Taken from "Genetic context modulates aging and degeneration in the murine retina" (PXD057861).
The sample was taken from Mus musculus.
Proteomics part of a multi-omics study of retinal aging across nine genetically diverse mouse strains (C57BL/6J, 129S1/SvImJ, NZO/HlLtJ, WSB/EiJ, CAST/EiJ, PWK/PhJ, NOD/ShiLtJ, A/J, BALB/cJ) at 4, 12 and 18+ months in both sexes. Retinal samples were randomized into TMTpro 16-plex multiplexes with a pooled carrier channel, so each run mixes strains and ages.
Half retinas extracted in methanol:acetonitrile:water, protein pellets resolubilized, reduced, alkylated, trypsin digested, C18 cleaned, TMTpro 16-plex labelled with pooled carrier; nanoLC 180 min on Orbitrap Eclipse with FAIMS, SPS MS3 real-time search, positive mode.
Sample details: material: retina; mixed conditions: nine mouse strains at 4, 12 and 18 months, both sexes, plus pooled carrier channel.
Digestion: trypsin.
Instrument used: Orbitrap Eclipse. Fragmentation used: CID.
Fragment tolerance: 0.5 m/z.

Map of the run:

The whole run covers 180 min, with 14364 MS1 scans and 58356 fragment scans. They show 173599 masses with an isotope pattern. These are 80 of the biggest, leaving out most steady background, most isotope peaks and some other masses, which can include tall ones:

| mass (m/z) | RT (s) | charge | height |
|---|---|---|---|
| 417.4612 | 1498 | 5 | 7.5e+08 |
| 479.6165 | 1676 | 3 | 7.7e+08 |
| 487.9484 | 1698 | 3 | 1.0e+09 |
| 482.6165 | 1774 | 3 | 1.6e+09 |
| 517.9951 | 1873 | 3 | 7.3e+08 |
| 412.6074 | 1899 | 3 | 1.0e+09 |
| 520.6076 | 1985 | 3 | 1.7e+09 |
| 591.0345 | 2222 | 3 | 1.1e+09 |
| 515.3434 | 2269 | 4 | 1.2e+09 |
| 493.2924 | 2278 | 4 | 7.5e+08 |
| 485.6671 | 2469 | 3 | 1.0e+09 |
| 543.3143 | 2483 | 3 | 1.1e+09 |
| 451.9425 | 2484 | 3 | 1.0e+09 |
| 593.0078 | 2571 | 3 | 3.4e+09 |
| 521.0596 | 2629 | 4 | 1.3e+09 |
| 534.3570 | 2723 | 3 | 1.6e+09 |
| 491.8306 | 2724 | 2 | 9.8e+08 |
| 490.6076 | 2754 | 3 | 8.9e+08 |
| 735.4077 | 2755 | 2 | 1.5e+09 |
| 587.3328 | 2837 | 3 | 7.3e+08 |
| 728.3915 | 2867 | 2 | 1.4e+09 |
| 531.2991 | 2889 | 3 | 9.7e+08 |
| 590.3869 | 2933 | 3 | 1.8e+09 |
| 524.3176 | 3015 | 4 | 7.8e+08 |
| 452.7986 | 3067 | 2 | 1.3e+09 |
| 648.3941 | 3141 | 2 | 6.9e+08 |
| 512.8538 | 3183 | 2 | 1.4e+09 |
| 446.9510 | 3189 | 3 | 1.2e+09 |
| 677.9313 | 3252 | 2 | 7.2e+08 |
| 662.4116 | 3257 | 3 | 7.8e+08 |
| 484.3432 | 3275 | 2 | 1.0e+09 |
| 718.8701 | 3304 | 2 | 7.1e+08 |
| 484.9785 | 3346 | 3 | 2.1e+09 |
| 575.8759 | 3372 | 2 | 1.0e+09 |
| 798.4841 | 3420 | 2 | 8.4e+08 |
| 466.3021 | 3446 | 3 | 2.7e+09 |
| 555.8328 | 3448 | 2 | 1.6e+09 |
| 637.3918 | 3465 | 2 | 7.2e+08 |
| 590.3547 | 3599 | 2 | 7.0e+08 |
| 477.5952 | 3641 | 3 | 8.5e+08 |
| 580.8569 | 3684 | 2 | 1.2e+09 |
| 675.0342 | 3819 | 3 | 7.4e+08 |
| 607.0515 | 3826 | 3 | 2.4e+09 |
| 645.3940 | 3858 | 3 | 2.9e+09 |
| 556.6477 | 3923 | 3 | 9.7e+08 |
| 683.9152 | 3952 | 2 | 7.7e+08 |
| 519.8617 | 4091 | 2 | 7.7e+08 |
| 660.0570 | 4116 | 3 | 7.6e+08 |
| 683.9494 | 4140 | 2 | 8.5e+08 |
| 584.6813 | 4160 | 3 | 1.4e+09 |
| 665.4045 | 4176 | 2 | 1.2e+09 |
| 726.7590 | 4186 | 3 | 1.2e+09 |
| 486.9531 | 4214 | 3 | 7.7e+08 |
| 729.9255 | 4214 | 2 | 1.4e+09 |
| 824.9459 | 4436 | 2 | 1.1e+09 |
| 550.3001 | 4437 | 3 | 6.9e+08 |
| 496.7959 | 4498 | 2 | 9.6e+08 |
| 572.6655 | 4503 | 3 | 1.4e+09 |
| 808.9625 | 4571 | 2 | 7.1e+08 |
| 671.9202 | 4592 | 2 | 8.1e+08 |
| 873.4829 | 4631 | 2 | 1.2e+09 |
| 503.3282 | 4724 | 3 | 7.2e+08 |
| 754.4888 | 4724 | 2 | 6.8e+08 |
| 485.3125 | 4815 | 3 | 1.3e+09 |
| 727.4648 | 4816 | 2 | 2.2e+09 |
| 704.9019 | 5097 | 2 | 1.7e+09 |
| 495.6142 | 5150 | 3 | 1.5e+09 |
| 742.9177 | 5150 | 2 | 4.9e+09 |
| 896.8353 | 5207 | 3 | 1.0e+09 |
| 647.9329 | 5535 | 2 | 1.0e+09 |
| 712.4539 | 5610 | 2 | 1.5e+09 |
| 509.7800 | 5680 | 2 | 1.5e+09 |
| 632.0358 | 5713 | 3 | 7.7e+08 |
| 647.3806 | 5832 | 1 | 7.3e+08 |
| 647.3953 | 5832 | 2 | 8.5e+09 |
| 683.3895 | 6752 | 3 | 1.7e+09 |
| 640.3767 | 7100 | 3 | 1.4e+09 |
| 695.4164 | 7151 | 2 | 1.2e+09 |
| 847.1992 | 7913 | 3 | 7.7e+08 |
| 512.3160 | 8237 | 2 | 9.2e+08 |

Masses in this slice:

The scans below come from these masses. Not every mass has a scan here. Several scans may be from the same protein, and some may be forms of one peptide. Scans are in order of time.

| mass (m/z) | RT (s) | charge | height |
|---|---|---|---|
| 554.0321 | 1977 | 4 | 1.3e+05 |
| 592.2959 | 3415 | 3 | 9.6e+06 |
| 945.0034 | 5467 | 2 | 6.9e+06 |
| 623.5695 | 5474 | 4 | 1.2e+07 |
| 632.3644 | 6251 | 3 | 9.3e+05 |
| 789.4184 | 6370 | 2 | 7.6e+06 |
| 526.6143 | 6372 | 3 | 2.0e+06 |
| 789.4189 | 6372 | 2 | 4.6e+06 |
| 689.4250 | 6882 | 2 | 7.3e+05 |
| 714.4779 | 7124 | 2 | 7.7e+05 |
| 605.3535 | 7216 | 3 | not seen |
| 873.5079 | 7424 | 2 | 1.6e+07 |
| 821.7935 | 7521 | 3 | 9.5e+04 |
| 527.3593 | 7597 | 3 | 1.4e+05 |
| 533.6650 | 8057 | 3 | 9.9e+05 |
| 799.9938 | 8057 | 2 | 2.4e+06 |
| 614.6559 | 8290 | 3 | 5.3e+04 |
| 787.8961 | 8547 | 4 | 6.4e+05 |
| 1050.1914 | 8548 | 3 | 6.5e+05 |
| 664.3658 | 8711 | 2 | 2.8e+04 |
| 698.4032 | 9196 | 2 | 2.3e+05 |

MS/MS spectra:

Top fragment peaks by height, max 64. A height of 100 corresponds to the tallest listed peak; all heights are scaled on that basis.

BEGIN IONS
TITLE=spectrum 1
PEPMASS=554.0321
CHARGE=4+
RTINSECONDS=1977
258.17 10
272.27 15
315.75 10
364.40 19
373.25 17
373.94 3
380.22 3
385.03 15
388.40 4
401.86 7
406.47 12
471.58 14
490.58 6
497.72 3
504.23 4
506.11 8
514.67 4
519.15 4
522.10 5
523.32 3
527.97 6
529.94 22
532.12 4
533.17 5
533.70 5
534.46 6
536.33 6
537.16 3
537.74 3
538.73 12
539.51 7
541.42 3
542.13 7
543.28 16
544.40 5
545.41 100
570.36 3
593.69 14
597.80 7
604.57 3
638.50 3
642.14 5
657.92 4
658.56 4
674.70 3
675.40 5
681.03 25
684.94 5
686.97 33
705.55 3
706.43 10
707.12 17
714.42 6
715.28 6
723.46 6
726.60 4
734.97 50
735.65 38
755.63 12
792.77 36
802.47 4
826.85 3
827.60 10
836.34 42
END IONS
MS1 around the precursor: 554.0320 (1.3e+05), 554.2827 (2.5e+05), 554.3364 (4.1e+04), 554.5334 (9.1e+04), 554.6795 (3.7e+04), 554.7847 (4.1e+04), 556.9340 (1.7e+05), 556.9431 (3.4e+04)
Fragment matches: 272.27: y2; 315.75: b3(2+); 373.25: b4(2+); 385.03: y6(2+); 406.47: b1; 471.58: y11(3+); 543.28: b2; 544.40: b2 iso1; 593.69: y9(2+); 657.92: y10(2+); 706.43: y11(2+); 734.97: y12(2+); 792.77: y13(2+); 802.47: b5; 836.34: y14(2+)
Rank 1: (tmtpro)-THSDGPEQC(cam)ELVQRPR (confidence 99%)
From: Voltage-dependent calcium channel subunit alpha-2/delta-2 (Cacna2d2, Q6PHS9)

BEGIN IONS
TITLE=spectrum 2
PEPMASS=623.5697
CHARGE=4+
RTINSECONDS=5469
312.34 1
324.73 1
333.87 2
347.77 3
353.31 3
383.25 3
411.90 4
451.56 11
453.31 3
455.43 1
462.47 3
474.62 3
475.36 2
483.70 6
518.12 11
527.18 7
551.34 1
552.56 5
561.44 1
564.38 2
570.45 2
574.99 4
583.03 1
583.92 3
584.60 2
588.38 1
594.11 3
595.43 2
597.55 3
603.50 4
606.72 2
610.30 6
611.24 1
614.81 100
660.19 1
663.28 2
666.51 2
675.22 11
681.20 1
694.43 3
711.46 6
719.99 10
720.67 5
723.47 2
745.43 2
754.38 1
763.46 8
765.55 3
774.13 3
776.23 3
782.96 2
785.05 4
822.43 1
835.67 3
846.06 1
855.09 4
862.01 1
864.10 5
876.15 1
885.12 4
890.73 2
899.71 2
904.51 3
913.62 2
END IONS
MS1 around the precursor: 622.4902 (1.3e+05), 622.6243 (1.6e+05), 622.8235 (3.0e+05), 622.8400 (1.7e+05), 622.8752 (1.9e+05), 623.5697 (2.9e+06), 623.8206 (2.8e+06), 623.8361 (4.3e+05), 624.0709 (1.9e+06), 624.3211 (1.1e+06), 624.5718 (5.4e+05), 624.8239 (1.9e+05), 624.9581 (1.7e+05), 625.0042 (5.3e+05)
Fragment matches: 451.56: y1; 694.43: b4; 719.99: b11(2+); 723.47: y4; 763.46: b12(2+); 765.55: b5; 785.05: y11(2+); 835.67: y12(2+); 864.10: y13(2+); 899.71: y14(2+)
Rank 1: (tmtpro)-SC(cam)AAAGTEC(cam)LISGWGNTK(tmtpro) (confidence 99%)
From: Trypsin (P00761, Sus scrofa), a common contaminant

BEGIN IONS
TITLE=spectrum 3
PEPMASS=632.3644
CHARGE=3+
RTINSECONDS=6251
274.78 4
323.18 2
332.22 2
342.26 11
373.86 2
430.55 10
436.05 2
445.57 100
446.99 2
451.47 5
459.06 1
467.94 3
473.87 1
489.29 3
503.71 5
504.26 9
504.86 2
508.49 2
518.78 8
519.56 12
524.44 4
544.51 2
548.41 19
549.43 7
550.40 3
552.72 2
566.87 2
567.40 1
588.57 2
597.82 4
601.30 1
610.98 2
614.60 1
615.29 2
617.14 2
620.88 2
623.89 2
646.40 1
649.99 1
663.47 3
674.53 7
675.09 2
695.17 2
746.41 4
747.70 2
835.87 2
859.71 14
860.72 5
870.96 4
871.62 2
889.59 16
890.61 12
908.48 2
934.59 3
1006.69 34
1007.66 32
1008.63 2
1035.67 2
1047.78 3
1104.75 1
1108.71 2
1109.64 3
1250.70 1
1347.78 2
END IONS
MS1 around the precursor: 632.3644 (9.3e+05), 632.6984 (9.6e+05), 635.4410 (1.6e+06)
Fragment matches: 274.78: y2(2+); 430.55: b5(2+); 445.57: y5(2+); 451.47: y1; 504.26: b6(2+); 518.78: y6(2+); 548.41: y2; 549.43: y2 iso1; 617.14: b8(2+); 663.47: y3; 674.53: b9(2+); 746.41: b4; 859.71: b5; 860.72: b5 iso1; 889.59: y5; 1006.69: b6; 1347.78: b9
Rank 1: (tmtpro)-LVDNIFPEDPK(tmtpro) (confidence 99%)
From: Protein EFR3 homolog A (Efr3a, Q8BG67)

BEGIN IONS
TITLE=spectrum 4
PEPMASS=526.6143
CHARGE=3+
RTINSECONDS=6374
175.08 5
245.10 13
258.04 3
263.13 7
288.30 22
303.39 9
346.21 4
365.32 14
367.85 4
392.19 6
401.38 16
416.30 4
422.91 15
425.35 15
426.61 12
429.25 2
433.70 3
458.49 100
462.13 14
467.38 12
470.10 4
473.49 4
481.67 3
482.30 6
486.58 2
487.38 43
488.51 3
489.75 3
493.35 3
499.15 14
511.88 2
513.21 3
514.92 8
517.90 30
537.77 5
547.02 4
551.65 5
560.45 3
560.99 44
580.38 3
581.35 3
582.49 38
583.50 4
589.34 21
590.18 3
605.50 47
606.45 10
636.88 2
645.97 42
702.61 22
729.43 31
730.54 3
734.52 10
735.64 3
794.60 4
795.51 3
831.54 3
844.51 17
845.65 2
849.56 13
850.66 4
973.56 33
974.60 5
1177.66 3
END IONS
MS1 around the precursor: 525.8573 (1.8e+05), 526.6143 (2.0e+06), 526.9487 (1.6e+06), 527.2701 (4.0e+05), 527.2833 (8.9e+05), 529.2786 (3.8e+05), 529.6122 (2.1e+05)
Fragment matches: 175.08: y1; 288.30: y2; 303.39: y5(2+); 365.32: b4(2+); 367.85: y6(2+); 401.38: y3; 422.91: b5(2+); 425.35: y7(2+); 458.49: y4; 487.38: b6(2+); 499.15: y8(2+); 560.99: b7(2+); 582.49: b3; 583.50: b3 iso1; 589.34: b8(2+); 605.50: y5; 606.45: y5 iso1; 636.88: b9-H2O(2+); 645.97: b9(2+); 702.61: b10(2+); 729.43: b4; 730.54: b4 iso1; 734.52: y6; 735.64: y6 iso1; 831.54: y7-H2O; 844.51: b5; 845.65: b5 iso1; 849.56: y7; 850.66: y7 iso1; 973.56: b6; 974.60: b6 iso1; 1177.66: b8
Rank 1: (tmtpro)-GGYFDEFGIIR (confidence 99%)
From: Glucose-6-phosphate 1-dehydrogenase X (G6pdx, Q00612) (or a close relative)

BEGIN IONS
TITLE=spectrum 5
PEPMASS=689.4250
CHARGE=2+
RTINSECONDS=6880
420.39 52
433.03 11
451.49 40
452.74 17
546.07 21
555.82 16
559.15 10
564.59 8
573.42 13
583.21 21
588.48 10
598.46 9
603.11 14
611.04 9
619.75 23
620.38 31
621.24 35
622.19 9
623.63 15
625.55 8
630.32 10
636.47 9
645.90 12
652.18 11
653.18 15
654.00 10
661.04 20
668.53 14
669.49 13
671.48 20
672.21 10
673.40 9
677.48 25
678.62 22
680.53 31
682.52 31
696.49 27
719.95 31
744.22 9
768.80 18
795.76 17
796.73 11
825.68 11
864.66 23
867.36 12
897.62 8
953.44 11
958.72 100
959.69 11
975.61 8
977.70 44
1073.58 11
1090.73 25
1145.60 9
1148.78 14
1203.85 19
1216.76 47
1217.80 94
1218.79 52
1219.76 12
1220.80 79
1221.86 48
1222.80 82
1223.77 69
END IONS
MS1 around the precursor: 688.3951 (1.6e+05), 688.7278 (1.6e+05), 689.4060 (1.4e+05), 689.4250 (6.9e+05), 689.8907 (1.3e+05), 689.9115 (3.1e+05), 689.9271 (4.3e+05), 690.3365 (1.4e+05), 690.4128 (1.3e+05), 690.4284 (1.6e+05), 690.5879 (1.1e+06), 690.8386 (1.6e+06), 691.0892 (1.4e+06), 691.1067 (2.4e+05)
Fragment matches: 420.39: b1; 668.53: a3; 680.53: precursor-H2O(2+); 682.52: y6; 696.49: b3; 795.76: y7; 796.73: y7 iso1; 864.66: b5; 958.72: y8; 977.70: b6; 1090.73: b7; 1203.85: b8
Rank 1: (tmtpro)-DYLPALLLR (confidence 99%)
From: Oxygen-regulated protein 1 (Rp1, P56716)

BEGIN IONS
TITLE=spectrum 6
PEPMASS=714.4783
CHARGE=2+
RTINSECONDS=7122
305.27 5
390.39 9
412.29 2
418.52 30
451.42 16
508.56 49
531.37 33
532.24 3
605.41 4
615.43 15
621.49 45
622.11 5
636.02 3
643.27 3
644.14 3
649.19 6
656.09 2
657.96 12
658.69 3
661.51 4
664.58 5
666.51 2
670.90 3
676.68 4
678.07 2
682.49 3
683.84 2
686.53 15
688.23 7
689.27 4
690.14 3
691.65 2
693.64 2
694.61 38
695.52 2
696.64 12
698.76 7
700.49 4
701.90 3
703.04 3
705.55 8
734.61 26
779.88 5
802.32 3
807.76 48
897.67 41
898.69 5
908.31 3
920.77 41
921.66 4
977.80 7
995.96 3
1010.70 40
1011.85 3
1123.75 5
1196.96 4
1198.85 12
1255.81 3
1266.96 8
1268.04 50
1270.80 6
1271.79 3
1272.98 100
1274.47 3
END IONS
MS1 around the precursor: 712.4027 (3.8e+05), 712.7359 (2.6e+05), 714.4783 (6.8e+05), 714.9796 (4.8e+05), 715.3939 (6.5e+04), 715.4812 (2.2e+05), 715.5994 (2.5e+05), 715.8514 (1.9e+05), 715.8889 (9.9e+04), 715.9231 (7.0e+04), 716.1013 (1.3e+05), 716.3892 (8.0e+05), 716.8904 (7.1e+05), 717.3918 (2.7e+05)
Fragment matches: 390.39: a1; 418.52: b1; 451.42: y1; 508.56: y2; 531.37: b2; 532.24: b2 iso1; 621.49: y3; 666.51: a3; 676.68: b3-H2O; 694.61: b3; 695.52: b3 iso1; 705.55: precursor-H2O(2+); 734.61: y4; 807.76: b4; 897.67: y5; 898.69: y5 iso1; 920.77: b5; 921.66: b5 iso1; 977.80: b6; 1010.70: y6; 1011.85: y6 iso1
Rank 1: (tmtpro)-LLYILGK(tmtpro) (confidence 99%)
From: Odorant-binding protein 1b (Obp1b, A2AEP0)

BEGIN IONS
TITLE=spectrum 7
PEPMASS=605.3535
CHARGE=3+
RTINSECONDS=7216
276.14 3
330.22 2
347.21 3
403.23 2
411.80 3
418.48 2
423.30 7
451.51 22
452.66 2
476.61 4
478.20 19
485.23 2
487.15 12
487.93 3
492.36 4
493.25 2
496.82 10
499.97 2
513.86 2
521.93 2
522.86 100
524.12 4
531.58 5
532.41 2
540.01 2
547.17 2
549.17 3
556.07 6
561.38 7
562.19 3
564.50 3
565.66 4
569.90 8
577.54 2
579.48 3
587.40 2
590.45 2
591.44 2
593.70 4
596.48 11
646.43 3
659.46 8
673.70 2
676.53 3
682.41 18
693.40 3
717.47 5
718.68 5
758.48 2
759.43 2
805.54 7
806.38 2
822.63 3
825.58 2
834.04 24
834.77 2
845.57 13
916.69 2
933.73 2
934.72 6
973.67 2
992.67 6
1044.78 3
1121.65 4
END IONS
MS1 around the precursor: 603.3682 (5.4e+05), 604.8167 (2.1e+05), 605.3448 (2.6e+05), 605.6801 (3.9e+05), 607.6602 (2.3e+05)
Fragment matches: 411.80: y4(2+); 423.30: b4(2+); 451.51: y1; 452.66: y1 iso1; 496.82: b5(2+); 531.58: b2; 532.41: b2 iso1; 579.48: y2; 659.46: b3; 682.41: b8(2+); 693.40: y3; 805.54: y4-NH3; 806.38: y4-NH3 iso1; 822.63: y4; 845.57: b4; 992.67: b5; 1121.65: b6
Rank 1: (tmtpro)-ILQWFENQK(tmtpro) (confidence 99%)
From: Inositol polyphosphate multikinase (Ipmk, Q7TT16)

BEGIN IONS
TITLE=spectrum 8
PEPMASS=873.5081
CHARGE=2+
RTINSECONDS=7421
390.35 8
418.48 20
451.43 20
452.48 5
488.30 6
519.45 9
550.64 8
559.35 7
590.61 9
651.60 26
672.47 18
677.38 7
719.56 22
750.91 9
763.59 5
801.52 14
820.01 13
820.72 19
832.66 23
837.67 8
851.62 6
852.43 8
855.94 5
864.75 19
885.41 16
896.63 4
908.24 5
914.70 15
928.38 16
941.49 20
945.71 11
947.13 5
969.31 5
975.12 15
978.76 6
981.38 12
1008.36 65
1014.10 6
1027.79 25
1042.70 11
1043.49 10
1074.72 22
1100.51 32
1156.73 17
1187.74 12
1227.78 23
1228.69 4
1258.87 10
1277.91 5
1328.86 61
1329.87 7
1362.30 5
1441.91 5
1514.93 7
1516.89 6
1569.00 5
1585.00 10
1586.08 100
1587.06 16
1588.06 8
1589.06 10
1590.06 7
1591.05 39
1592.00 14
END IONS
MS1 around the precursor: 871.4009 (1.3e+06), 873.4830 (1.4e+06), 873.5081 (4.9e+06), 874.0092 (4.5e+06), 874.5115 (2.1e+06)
Fragment matches: 390.35: a1; 418.48: b1; 488.30: y5; 519.45: b2; 559.35: y6; 590.61: b3; 672.47: y7; 719.56: b4; 801.52: y8; 832.66: b5; 864.75: precursor-H2O(2+); 896.63: y9-H2O; 914.70: y9; 945.71: b6; 1027.79: y10; 1074.72: b7; 1156.73: y11; 1187.74: b8; 1227.78: y12; 1228.69: y12 iso1; 1258.87: b9; 1328.86: y13; 1329.87: y13 iso1
Rank 1: (tmtpro)-LTAEILELAGNAAR (confidence 99%)
From: Histone H2AX (H2ax, P27661) (or a close relative)

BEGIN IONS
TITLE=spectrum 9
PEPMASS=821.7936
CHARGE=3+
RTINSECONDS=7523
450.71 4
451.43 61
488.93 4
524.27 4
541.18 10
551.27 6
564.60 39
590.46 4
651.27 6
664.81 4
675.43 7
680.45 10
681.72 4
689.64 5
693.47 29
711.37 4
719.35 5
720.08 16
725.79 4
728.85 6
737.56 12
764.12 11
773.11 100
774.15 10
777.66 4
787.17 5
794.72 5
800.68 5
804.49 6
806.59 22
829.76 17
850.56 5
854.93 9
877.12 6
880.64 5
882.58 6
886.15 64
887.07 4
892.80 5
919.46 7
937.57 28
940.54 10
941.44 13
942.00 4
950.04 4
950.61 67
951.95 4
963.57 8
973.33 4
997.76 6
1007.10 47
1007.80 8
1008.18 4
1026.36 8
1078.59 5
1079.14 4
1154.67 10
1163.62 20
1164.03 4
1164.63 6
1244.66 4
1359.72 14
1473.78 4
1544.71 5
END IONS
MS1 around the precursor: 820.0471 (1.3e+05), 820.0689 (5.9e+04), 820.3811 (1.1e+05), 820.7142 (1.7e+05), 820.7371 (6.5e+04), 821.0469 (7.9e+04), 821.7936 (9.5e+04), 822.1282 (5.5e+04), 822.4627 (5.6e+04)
Fragment matches: 451.43: y1; 551.27: b2; 564.60: y2; 675.43: y3-H2O; 680.45: b10(2+); 693.47: y3; 737.56: b11(2+); 764.12: y11(2+) or b12-H2O(2+); 773.11: b12(2+); 804.49: b5-H2O; 806.59: y4; 829.76: b13(2+); 877.12: b14-H2O(2+); 886.15: b14(2+); 919.46: b6-H2O; 937.57: b6; 941.44: b15-H2O(2+); 950.61: b15(2+); 1007.10: b16(2+); 1163.62: b8; 1359.72: b10; 1473.78: b11; 1544.71: b12
Rank 1: (tmtpro)-MDISADPEPVNALLEIK(tmtpro) (confidence 99%)
From: E3 ubiquitin-protein ligase DZIP3 (Dzip3, Q7TPV2)

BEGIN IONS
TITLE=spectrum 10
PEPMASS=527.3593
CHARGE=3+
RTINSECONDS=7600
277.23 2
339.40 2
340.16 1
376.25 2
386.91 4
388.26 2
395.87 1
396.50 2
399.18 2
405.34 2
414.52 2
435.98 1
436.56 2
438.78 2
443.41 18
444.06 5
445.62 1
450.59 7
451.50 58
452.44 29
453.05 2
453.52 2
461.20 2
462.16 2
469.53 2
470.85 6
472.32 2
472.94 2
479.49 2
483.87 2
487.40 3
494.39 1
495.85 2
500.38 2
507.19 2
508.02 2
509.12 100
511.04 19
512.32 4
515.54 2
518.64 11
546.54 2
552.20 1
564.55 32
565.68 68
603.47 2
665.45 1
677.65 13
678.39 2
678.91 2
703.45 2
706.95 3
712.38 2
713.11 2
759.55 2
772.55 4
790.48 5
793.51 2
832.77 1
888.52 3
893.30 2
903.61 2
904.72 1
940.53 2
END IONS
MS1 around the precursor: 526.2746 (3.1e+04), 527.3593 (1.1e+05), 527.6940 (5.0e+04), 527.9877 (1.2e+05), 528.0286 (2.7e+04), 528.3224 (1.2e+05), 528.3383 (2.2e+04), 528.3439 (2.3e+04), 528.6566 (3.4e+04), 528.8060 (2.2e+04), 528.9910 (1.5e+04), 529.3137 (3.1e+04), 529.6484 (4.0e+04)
Fragment matches: 443.41: b6-H2O(2+); 451.50: y1; 509.12: b7(2+); 546.54: y2-H2O; 564.55: y2; 565.68: b8(2+); 677.65: y3
Rank 1: (tmtpro)-TLLASILLK(tmtpro) (confidence 95%)
From: Ras GTPase-activating protein 1 (Rasa1, E9PYG6)

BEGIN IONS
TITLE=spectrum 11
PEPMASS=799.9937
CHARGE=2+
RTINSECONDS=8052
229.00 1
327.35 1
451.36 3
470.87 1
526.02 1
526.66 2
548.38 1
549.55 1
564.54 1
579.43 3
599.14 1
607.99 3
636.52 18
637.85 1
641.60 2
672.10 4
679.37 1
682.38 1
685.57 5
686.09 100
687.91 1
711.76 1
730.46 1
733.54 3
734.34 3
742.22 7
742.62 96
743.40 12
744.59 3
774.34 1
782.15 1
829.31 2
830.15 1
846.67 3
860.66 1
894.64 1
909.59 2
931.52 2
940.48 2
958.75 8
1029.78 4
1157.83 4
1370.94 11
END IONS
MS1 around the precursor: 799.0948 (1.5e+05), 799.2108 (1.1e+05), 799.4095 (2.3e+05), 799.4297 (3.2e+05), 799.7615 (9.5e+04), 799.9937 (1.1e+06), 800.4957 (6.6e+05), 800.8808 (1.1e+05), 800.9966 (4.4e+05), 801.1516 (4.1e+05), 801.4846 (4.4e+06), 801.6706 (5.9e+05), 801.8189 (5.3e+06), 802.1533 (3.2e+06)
Fragment matches: 641.60: y7; 744.59: b5; 958.75: b7; 1029.78: b8; 1157.83: b9; 1370.94: b12
Rank 1: (tmtpro)-LLGGVTIAQGGVLP (confidence 90%)
From: Histone H2AX (H2ax, P27661) (or a close relative)

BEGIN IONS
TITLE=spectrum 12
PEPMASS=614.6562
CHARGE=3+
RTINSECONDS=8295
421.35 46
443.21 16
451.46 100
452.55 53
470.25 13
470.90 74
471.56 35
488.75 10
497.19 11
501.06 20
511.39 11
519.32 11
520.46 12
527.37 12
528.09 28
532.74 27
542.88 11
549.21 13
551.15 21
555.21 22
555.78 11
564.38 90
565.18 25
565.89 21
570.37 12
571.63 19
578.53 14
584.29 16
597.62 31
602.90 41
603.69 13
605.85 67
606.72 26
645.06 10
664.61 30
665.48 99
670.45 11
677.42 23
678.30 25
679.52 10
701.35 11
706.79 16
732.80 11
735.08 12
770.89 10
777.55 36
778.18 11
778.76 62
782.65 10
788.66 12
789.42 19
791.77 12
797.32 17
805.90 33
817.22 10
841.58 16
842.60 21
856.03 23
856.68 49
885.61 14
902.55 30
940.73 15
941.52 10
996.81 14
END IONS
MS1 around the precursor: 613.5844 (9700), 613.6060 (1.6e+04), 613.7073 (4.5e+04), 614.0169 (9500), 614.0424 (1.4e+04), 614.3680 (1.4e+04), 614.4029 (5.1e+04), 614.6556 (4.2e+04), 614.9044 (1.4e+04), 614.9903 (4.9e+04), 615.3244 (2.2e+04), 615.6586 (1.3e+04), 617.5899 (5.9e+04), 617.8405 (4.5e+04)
Fragment matches: 528.09: b6(2+); 564.38: b2; 677.42: b8(2+); 678.30: b3; 805.90: b10(2+); 841.58: b4; 856.03: b11(2+); 902.55: y7
Rank 1: (tmtpro)-VC(cam)NYVNWIQQTI (confidence 75%); else other (confidence 25%)
From: Trypsin (P00761, Sus scrofa), a common contaminant, if the peptide is right

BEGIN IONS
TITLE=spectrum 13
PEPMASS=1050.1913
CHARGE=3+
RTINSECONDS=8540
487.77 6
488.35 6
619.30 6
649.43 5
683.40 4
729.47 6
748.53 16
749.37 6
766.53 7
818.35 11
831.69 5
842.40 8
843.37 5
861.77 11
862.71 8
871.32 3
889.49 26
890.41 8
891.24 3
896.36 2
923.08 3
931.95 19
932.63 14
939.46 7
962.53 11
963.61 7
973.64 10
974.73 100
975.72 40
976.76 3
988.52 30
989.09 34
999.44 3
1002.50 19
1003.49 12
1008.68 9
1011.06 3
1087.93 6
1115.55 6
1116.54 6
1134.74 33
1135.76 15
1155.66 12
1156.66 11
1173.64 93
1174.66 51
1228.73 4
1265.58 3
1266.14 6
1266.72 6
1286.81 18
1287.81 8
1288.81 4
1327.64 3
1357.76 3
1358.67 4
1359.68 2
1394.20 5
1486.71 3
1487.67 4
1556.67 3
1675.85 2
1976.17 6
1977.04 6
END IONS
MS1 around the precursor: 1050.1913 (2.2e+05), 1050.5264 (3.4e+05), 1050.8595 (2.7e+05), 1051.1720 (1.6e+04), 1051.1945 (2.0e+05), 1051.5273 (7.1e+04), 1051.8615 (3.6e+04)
Fragment matches: 619.30: y5; 649.43: b4; 748.53: b5; 749.37: b5 iso1; 861.77: b6; 923.08: b15-H2O(2+); 931.95: b15(2+); 962.53: y8; 963.61: y8 iso1; 974.73: b7; 975.72: b7 iso1; 988.52: b16(2+); 1134.74: b8; 1135.76: b8 iso1; 1155.66: y10-H2O; 1173.64: y10; 1174.66: y10 iso1; 1286.81: y11; 1287.81: y11 iso1; 1357.76: y12; 1486.71: y13; 1976.17: b16; 1977.04: b16 iso1
Rank 1: (tmtpro)-GTSVVLIC(cam)PQDGMEAIPNPFVQQQDT (confidence 90%)
From: U6 snRNA-associated Sm-like protein LSm7 (Lsm7, Q9CQQ8)

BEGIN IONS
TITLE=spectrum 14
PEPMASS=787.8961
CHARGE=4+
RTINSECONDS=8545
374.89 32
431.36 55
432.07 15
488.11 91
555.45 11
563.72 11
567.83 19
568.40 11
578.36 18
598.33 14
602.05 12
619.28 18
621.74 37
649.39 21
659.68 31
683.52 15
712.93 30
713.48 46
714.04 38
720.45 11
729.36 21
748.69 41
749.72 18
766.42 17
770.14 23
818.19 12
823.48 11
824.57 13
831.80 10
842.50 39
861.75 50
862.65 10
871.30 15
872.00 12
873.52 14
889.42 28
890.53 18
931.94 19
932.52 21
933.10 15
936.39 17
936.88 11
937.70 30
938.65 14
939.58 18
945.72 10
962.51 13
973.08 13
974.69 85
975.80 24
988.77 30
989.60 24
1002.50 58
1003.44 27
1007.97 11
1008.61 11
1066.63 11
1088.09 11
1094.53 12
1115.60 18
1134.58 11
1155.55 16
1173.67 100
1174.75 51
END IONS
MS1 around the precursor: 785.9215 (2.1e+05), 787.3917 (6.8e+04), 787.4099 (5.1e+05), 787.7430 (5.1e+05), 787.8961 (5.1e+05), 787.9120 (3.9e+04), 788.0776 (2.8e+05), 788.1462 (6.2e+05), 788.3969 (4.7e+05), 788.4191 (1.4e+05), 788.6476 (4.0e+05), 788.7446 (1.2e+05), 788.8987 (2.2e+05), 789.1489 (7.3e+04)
The same neutral mass as scan 13, at another charge and at about the same time. The peaks in common include that scan's b4, b5, b6, b7, b16(2+), y5, y8 and y10.
Fragment matches: 619.28: y5; 649.39: b4; 748.69: b5; 749.72: b5 iso1; 861.75: b6; 862.65: b6 iso1; 962.51: y8; 974.69: b7; 975.80: b7 iso1; 988.77: b16(2+); 1094.53: b18(2+); 1173.67: y10; 1174.75: y10 iso1
Rank 1: (tmtpro)-GTSVVLIC(cam)PQDGMEAIPNPFVQQQDT (confidence 90%)
From: U6 snRNA-associated Sm-like protein LSm7 (Lsm7, Q9CQQ8)

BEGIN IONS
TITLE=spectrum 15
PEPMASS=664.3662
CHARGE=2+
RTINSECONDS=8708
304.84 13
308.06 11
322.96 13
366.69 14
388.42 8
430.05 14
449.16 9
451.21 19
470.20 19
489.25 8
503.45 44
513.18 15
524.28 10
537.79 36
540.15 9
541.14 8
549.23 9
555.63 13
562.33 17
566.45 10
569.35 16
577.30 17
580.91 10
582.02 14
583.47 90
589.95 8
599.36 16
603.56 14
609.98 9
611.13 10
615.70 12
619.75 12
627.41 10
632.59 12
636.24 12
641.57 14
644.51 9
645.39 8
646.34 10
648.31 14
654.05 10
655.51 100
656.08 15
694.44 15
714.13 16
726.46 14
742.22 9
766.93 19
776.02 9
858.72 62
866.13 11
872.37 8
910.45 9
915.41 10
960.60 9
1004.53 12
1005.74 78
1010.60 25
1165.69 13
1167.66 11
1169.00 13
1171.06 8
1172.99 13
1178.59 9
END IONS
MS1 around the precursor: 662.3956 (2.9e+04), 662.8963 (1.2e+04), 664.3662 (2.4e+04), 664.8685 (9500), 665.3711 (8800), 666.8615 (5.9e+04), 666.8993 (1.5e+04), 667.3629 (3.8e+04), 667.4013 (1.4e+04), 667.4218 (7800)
Fragment matches: 470.20: y4; 503.45: a2; 569.35: y5; 644.51: b3; 655.51: precursor-H2O(2+); 858.72: b5; 910.45: y8; 1005.74: b6; 1165.69: b7
Rank 1: (tmtpro)-LILDVFC(cam)GS (confidence 99%)
From: Glucose-6-phosphate 1-dehydrogenase X (G6pdx, Q00612)

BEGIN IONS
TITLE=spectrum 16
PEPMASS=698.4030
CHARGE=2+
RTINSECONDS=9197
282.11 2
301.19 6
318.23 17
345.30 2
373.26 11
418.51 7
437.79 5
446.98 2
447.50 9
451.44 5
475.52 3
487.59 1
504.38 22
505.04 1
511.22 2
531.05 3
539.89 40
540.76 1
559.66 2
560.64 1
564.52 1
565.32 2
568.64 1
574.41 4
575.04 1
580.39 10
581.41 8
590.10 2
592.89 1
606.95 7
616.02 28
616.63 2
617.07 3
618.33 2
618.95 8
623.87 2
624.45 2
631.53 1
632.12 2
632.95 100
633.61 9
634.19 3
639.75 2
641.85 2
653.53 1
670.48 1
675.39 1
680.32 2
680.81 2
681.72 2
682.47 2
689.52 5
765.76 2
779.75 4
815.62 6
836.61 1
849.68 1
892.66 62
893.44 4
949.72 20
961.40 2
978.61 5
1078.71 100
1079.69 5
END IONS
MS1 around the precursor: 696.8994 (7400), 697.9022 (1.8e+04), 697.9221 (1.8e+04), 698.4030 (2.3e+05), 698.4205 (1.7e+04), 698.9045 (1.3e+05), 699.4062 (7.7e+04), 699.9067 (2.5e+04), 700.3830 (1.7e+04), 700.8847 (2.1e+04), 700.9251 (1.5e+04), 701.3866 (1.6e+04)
Fragment matches: 318.23: y2; 418.51: b1; 504.38: y3; 689.52: precursor-H2O(2+); 815.62: y6; 892.66: b5; 978.61: y7; 1078.71: b6; 1079.69: b6 iso1
Rank 1: (tmtpro)-IYPTIWWL (confidence 98%)
From: Glucose-6-phosphate 1-dehydrogenase X (G6pdx, Q00612) (or a close relative)

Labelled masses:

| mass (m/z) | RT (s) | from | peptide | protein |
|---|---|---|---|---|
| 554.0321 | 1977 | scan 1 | (tmtpro)-THSDGPEQC(cam)ELVQRPR | Cacna2d2 |
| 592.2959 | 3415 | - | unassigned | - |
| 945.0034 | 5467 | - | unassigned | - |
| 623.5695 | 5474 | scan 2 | (tmtpro)-SC(cam)AAAGTEC(cam)LISGWGNTK(tmtpro) | Trypsin (P00761) of Sus scrofa, a contaminant |
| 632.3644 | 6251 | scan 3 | (tmtpro)-LVDNIFPEDPK(tmtpro) | Efr3a |
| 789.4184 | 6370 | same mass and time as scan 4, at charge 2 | (tmtpro)-GGYFDEFGIIR | G6pdx (or a close relative) |
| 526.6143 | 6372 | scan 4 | (tmtpro)-GGYFDEFGIIR | G6pdx (or a close relative) |
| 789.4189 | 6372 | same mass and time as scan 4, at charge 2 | (tmtpro)-GGYFDEFGIIR | G6pdx (or a close relative) |
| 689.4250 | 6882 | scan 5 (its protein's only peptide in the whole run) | (tmtpro)-DYLPALLLR | Rp1 (rests on one peptide) |
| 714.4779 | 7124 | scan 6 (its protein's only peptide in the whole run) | (tmtpro)-LLYILGK(tmtpro) | Obp1b (rests on one peptide) |
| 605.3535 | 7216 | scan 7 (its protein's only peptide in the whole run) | (tmtpro)-ILQWFENQK(tmtpro) | Ipmk (rests on one peptide) |
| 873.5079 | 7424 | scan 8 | (tmtpro)-LTAEILELAGNAAR | H2ax (or a close relative) |
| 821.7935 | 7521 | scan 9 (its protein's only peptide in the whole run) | (tmtpro)-MDISADPEPVNALLEIK(tmtpro) | Dzip3 (rests on one peptide) |
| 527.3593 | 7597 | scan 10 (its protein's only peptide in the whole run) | (tmtpro)-TLLASILLK(tmtpro) | Rasa1 (rests on one peptide) |
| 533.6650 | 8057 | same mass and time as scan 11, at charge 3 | (tmtpro)-LLGGVTIAQGGVLP | H2ax (or a close relative) |
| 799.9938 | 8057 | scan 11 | (tmtpro)-LLGGVTIAQGGVLP | H2ax (or a close relative) |
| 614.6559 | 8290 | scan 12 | (tmtpro)-VC(cam)NYVNWIQQTI (uncertain) | Trypsin (P00761) of Sus scrofa, a contaminant, if the peptide is right |
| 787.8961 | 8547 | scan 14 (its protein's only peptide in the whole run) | (tmtpro)-GTSVVLIC(cam)PQDGMEAIPNPFVQQQDT | Lsm7 (rests on one peptide) |
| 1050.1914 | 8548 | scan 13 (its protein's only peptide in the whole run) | (tmtpro)-GTSVVLIC(cam)PQDGMEAIPNPFVQQQDT | Lsm7 (rests on one peptide) |
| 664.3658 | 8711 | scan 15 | (tmtpro)-LILDVFC(cam)GS | G6pdx |
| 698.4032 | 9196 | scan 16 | (tmtpro)-IYPTIWWL | G6pdx (or a close relative) |

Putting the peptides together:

- Scans 4, 15 and 16: 3 peptides of Glucose-6-phosphate 1-dehydrogenase X (G6pdx, Q00612). These scans cover residues 48-55, 247-257 and 440-448 of its 515 residues. 2 of the peptides could also come from a close relative.
- Scans 8 and 11: 2 peptides of Histone H2AX (H2ax, P27661). These scans cover residues 59-72 and 97-110 of its 143 residues. Each could also come from a close relative.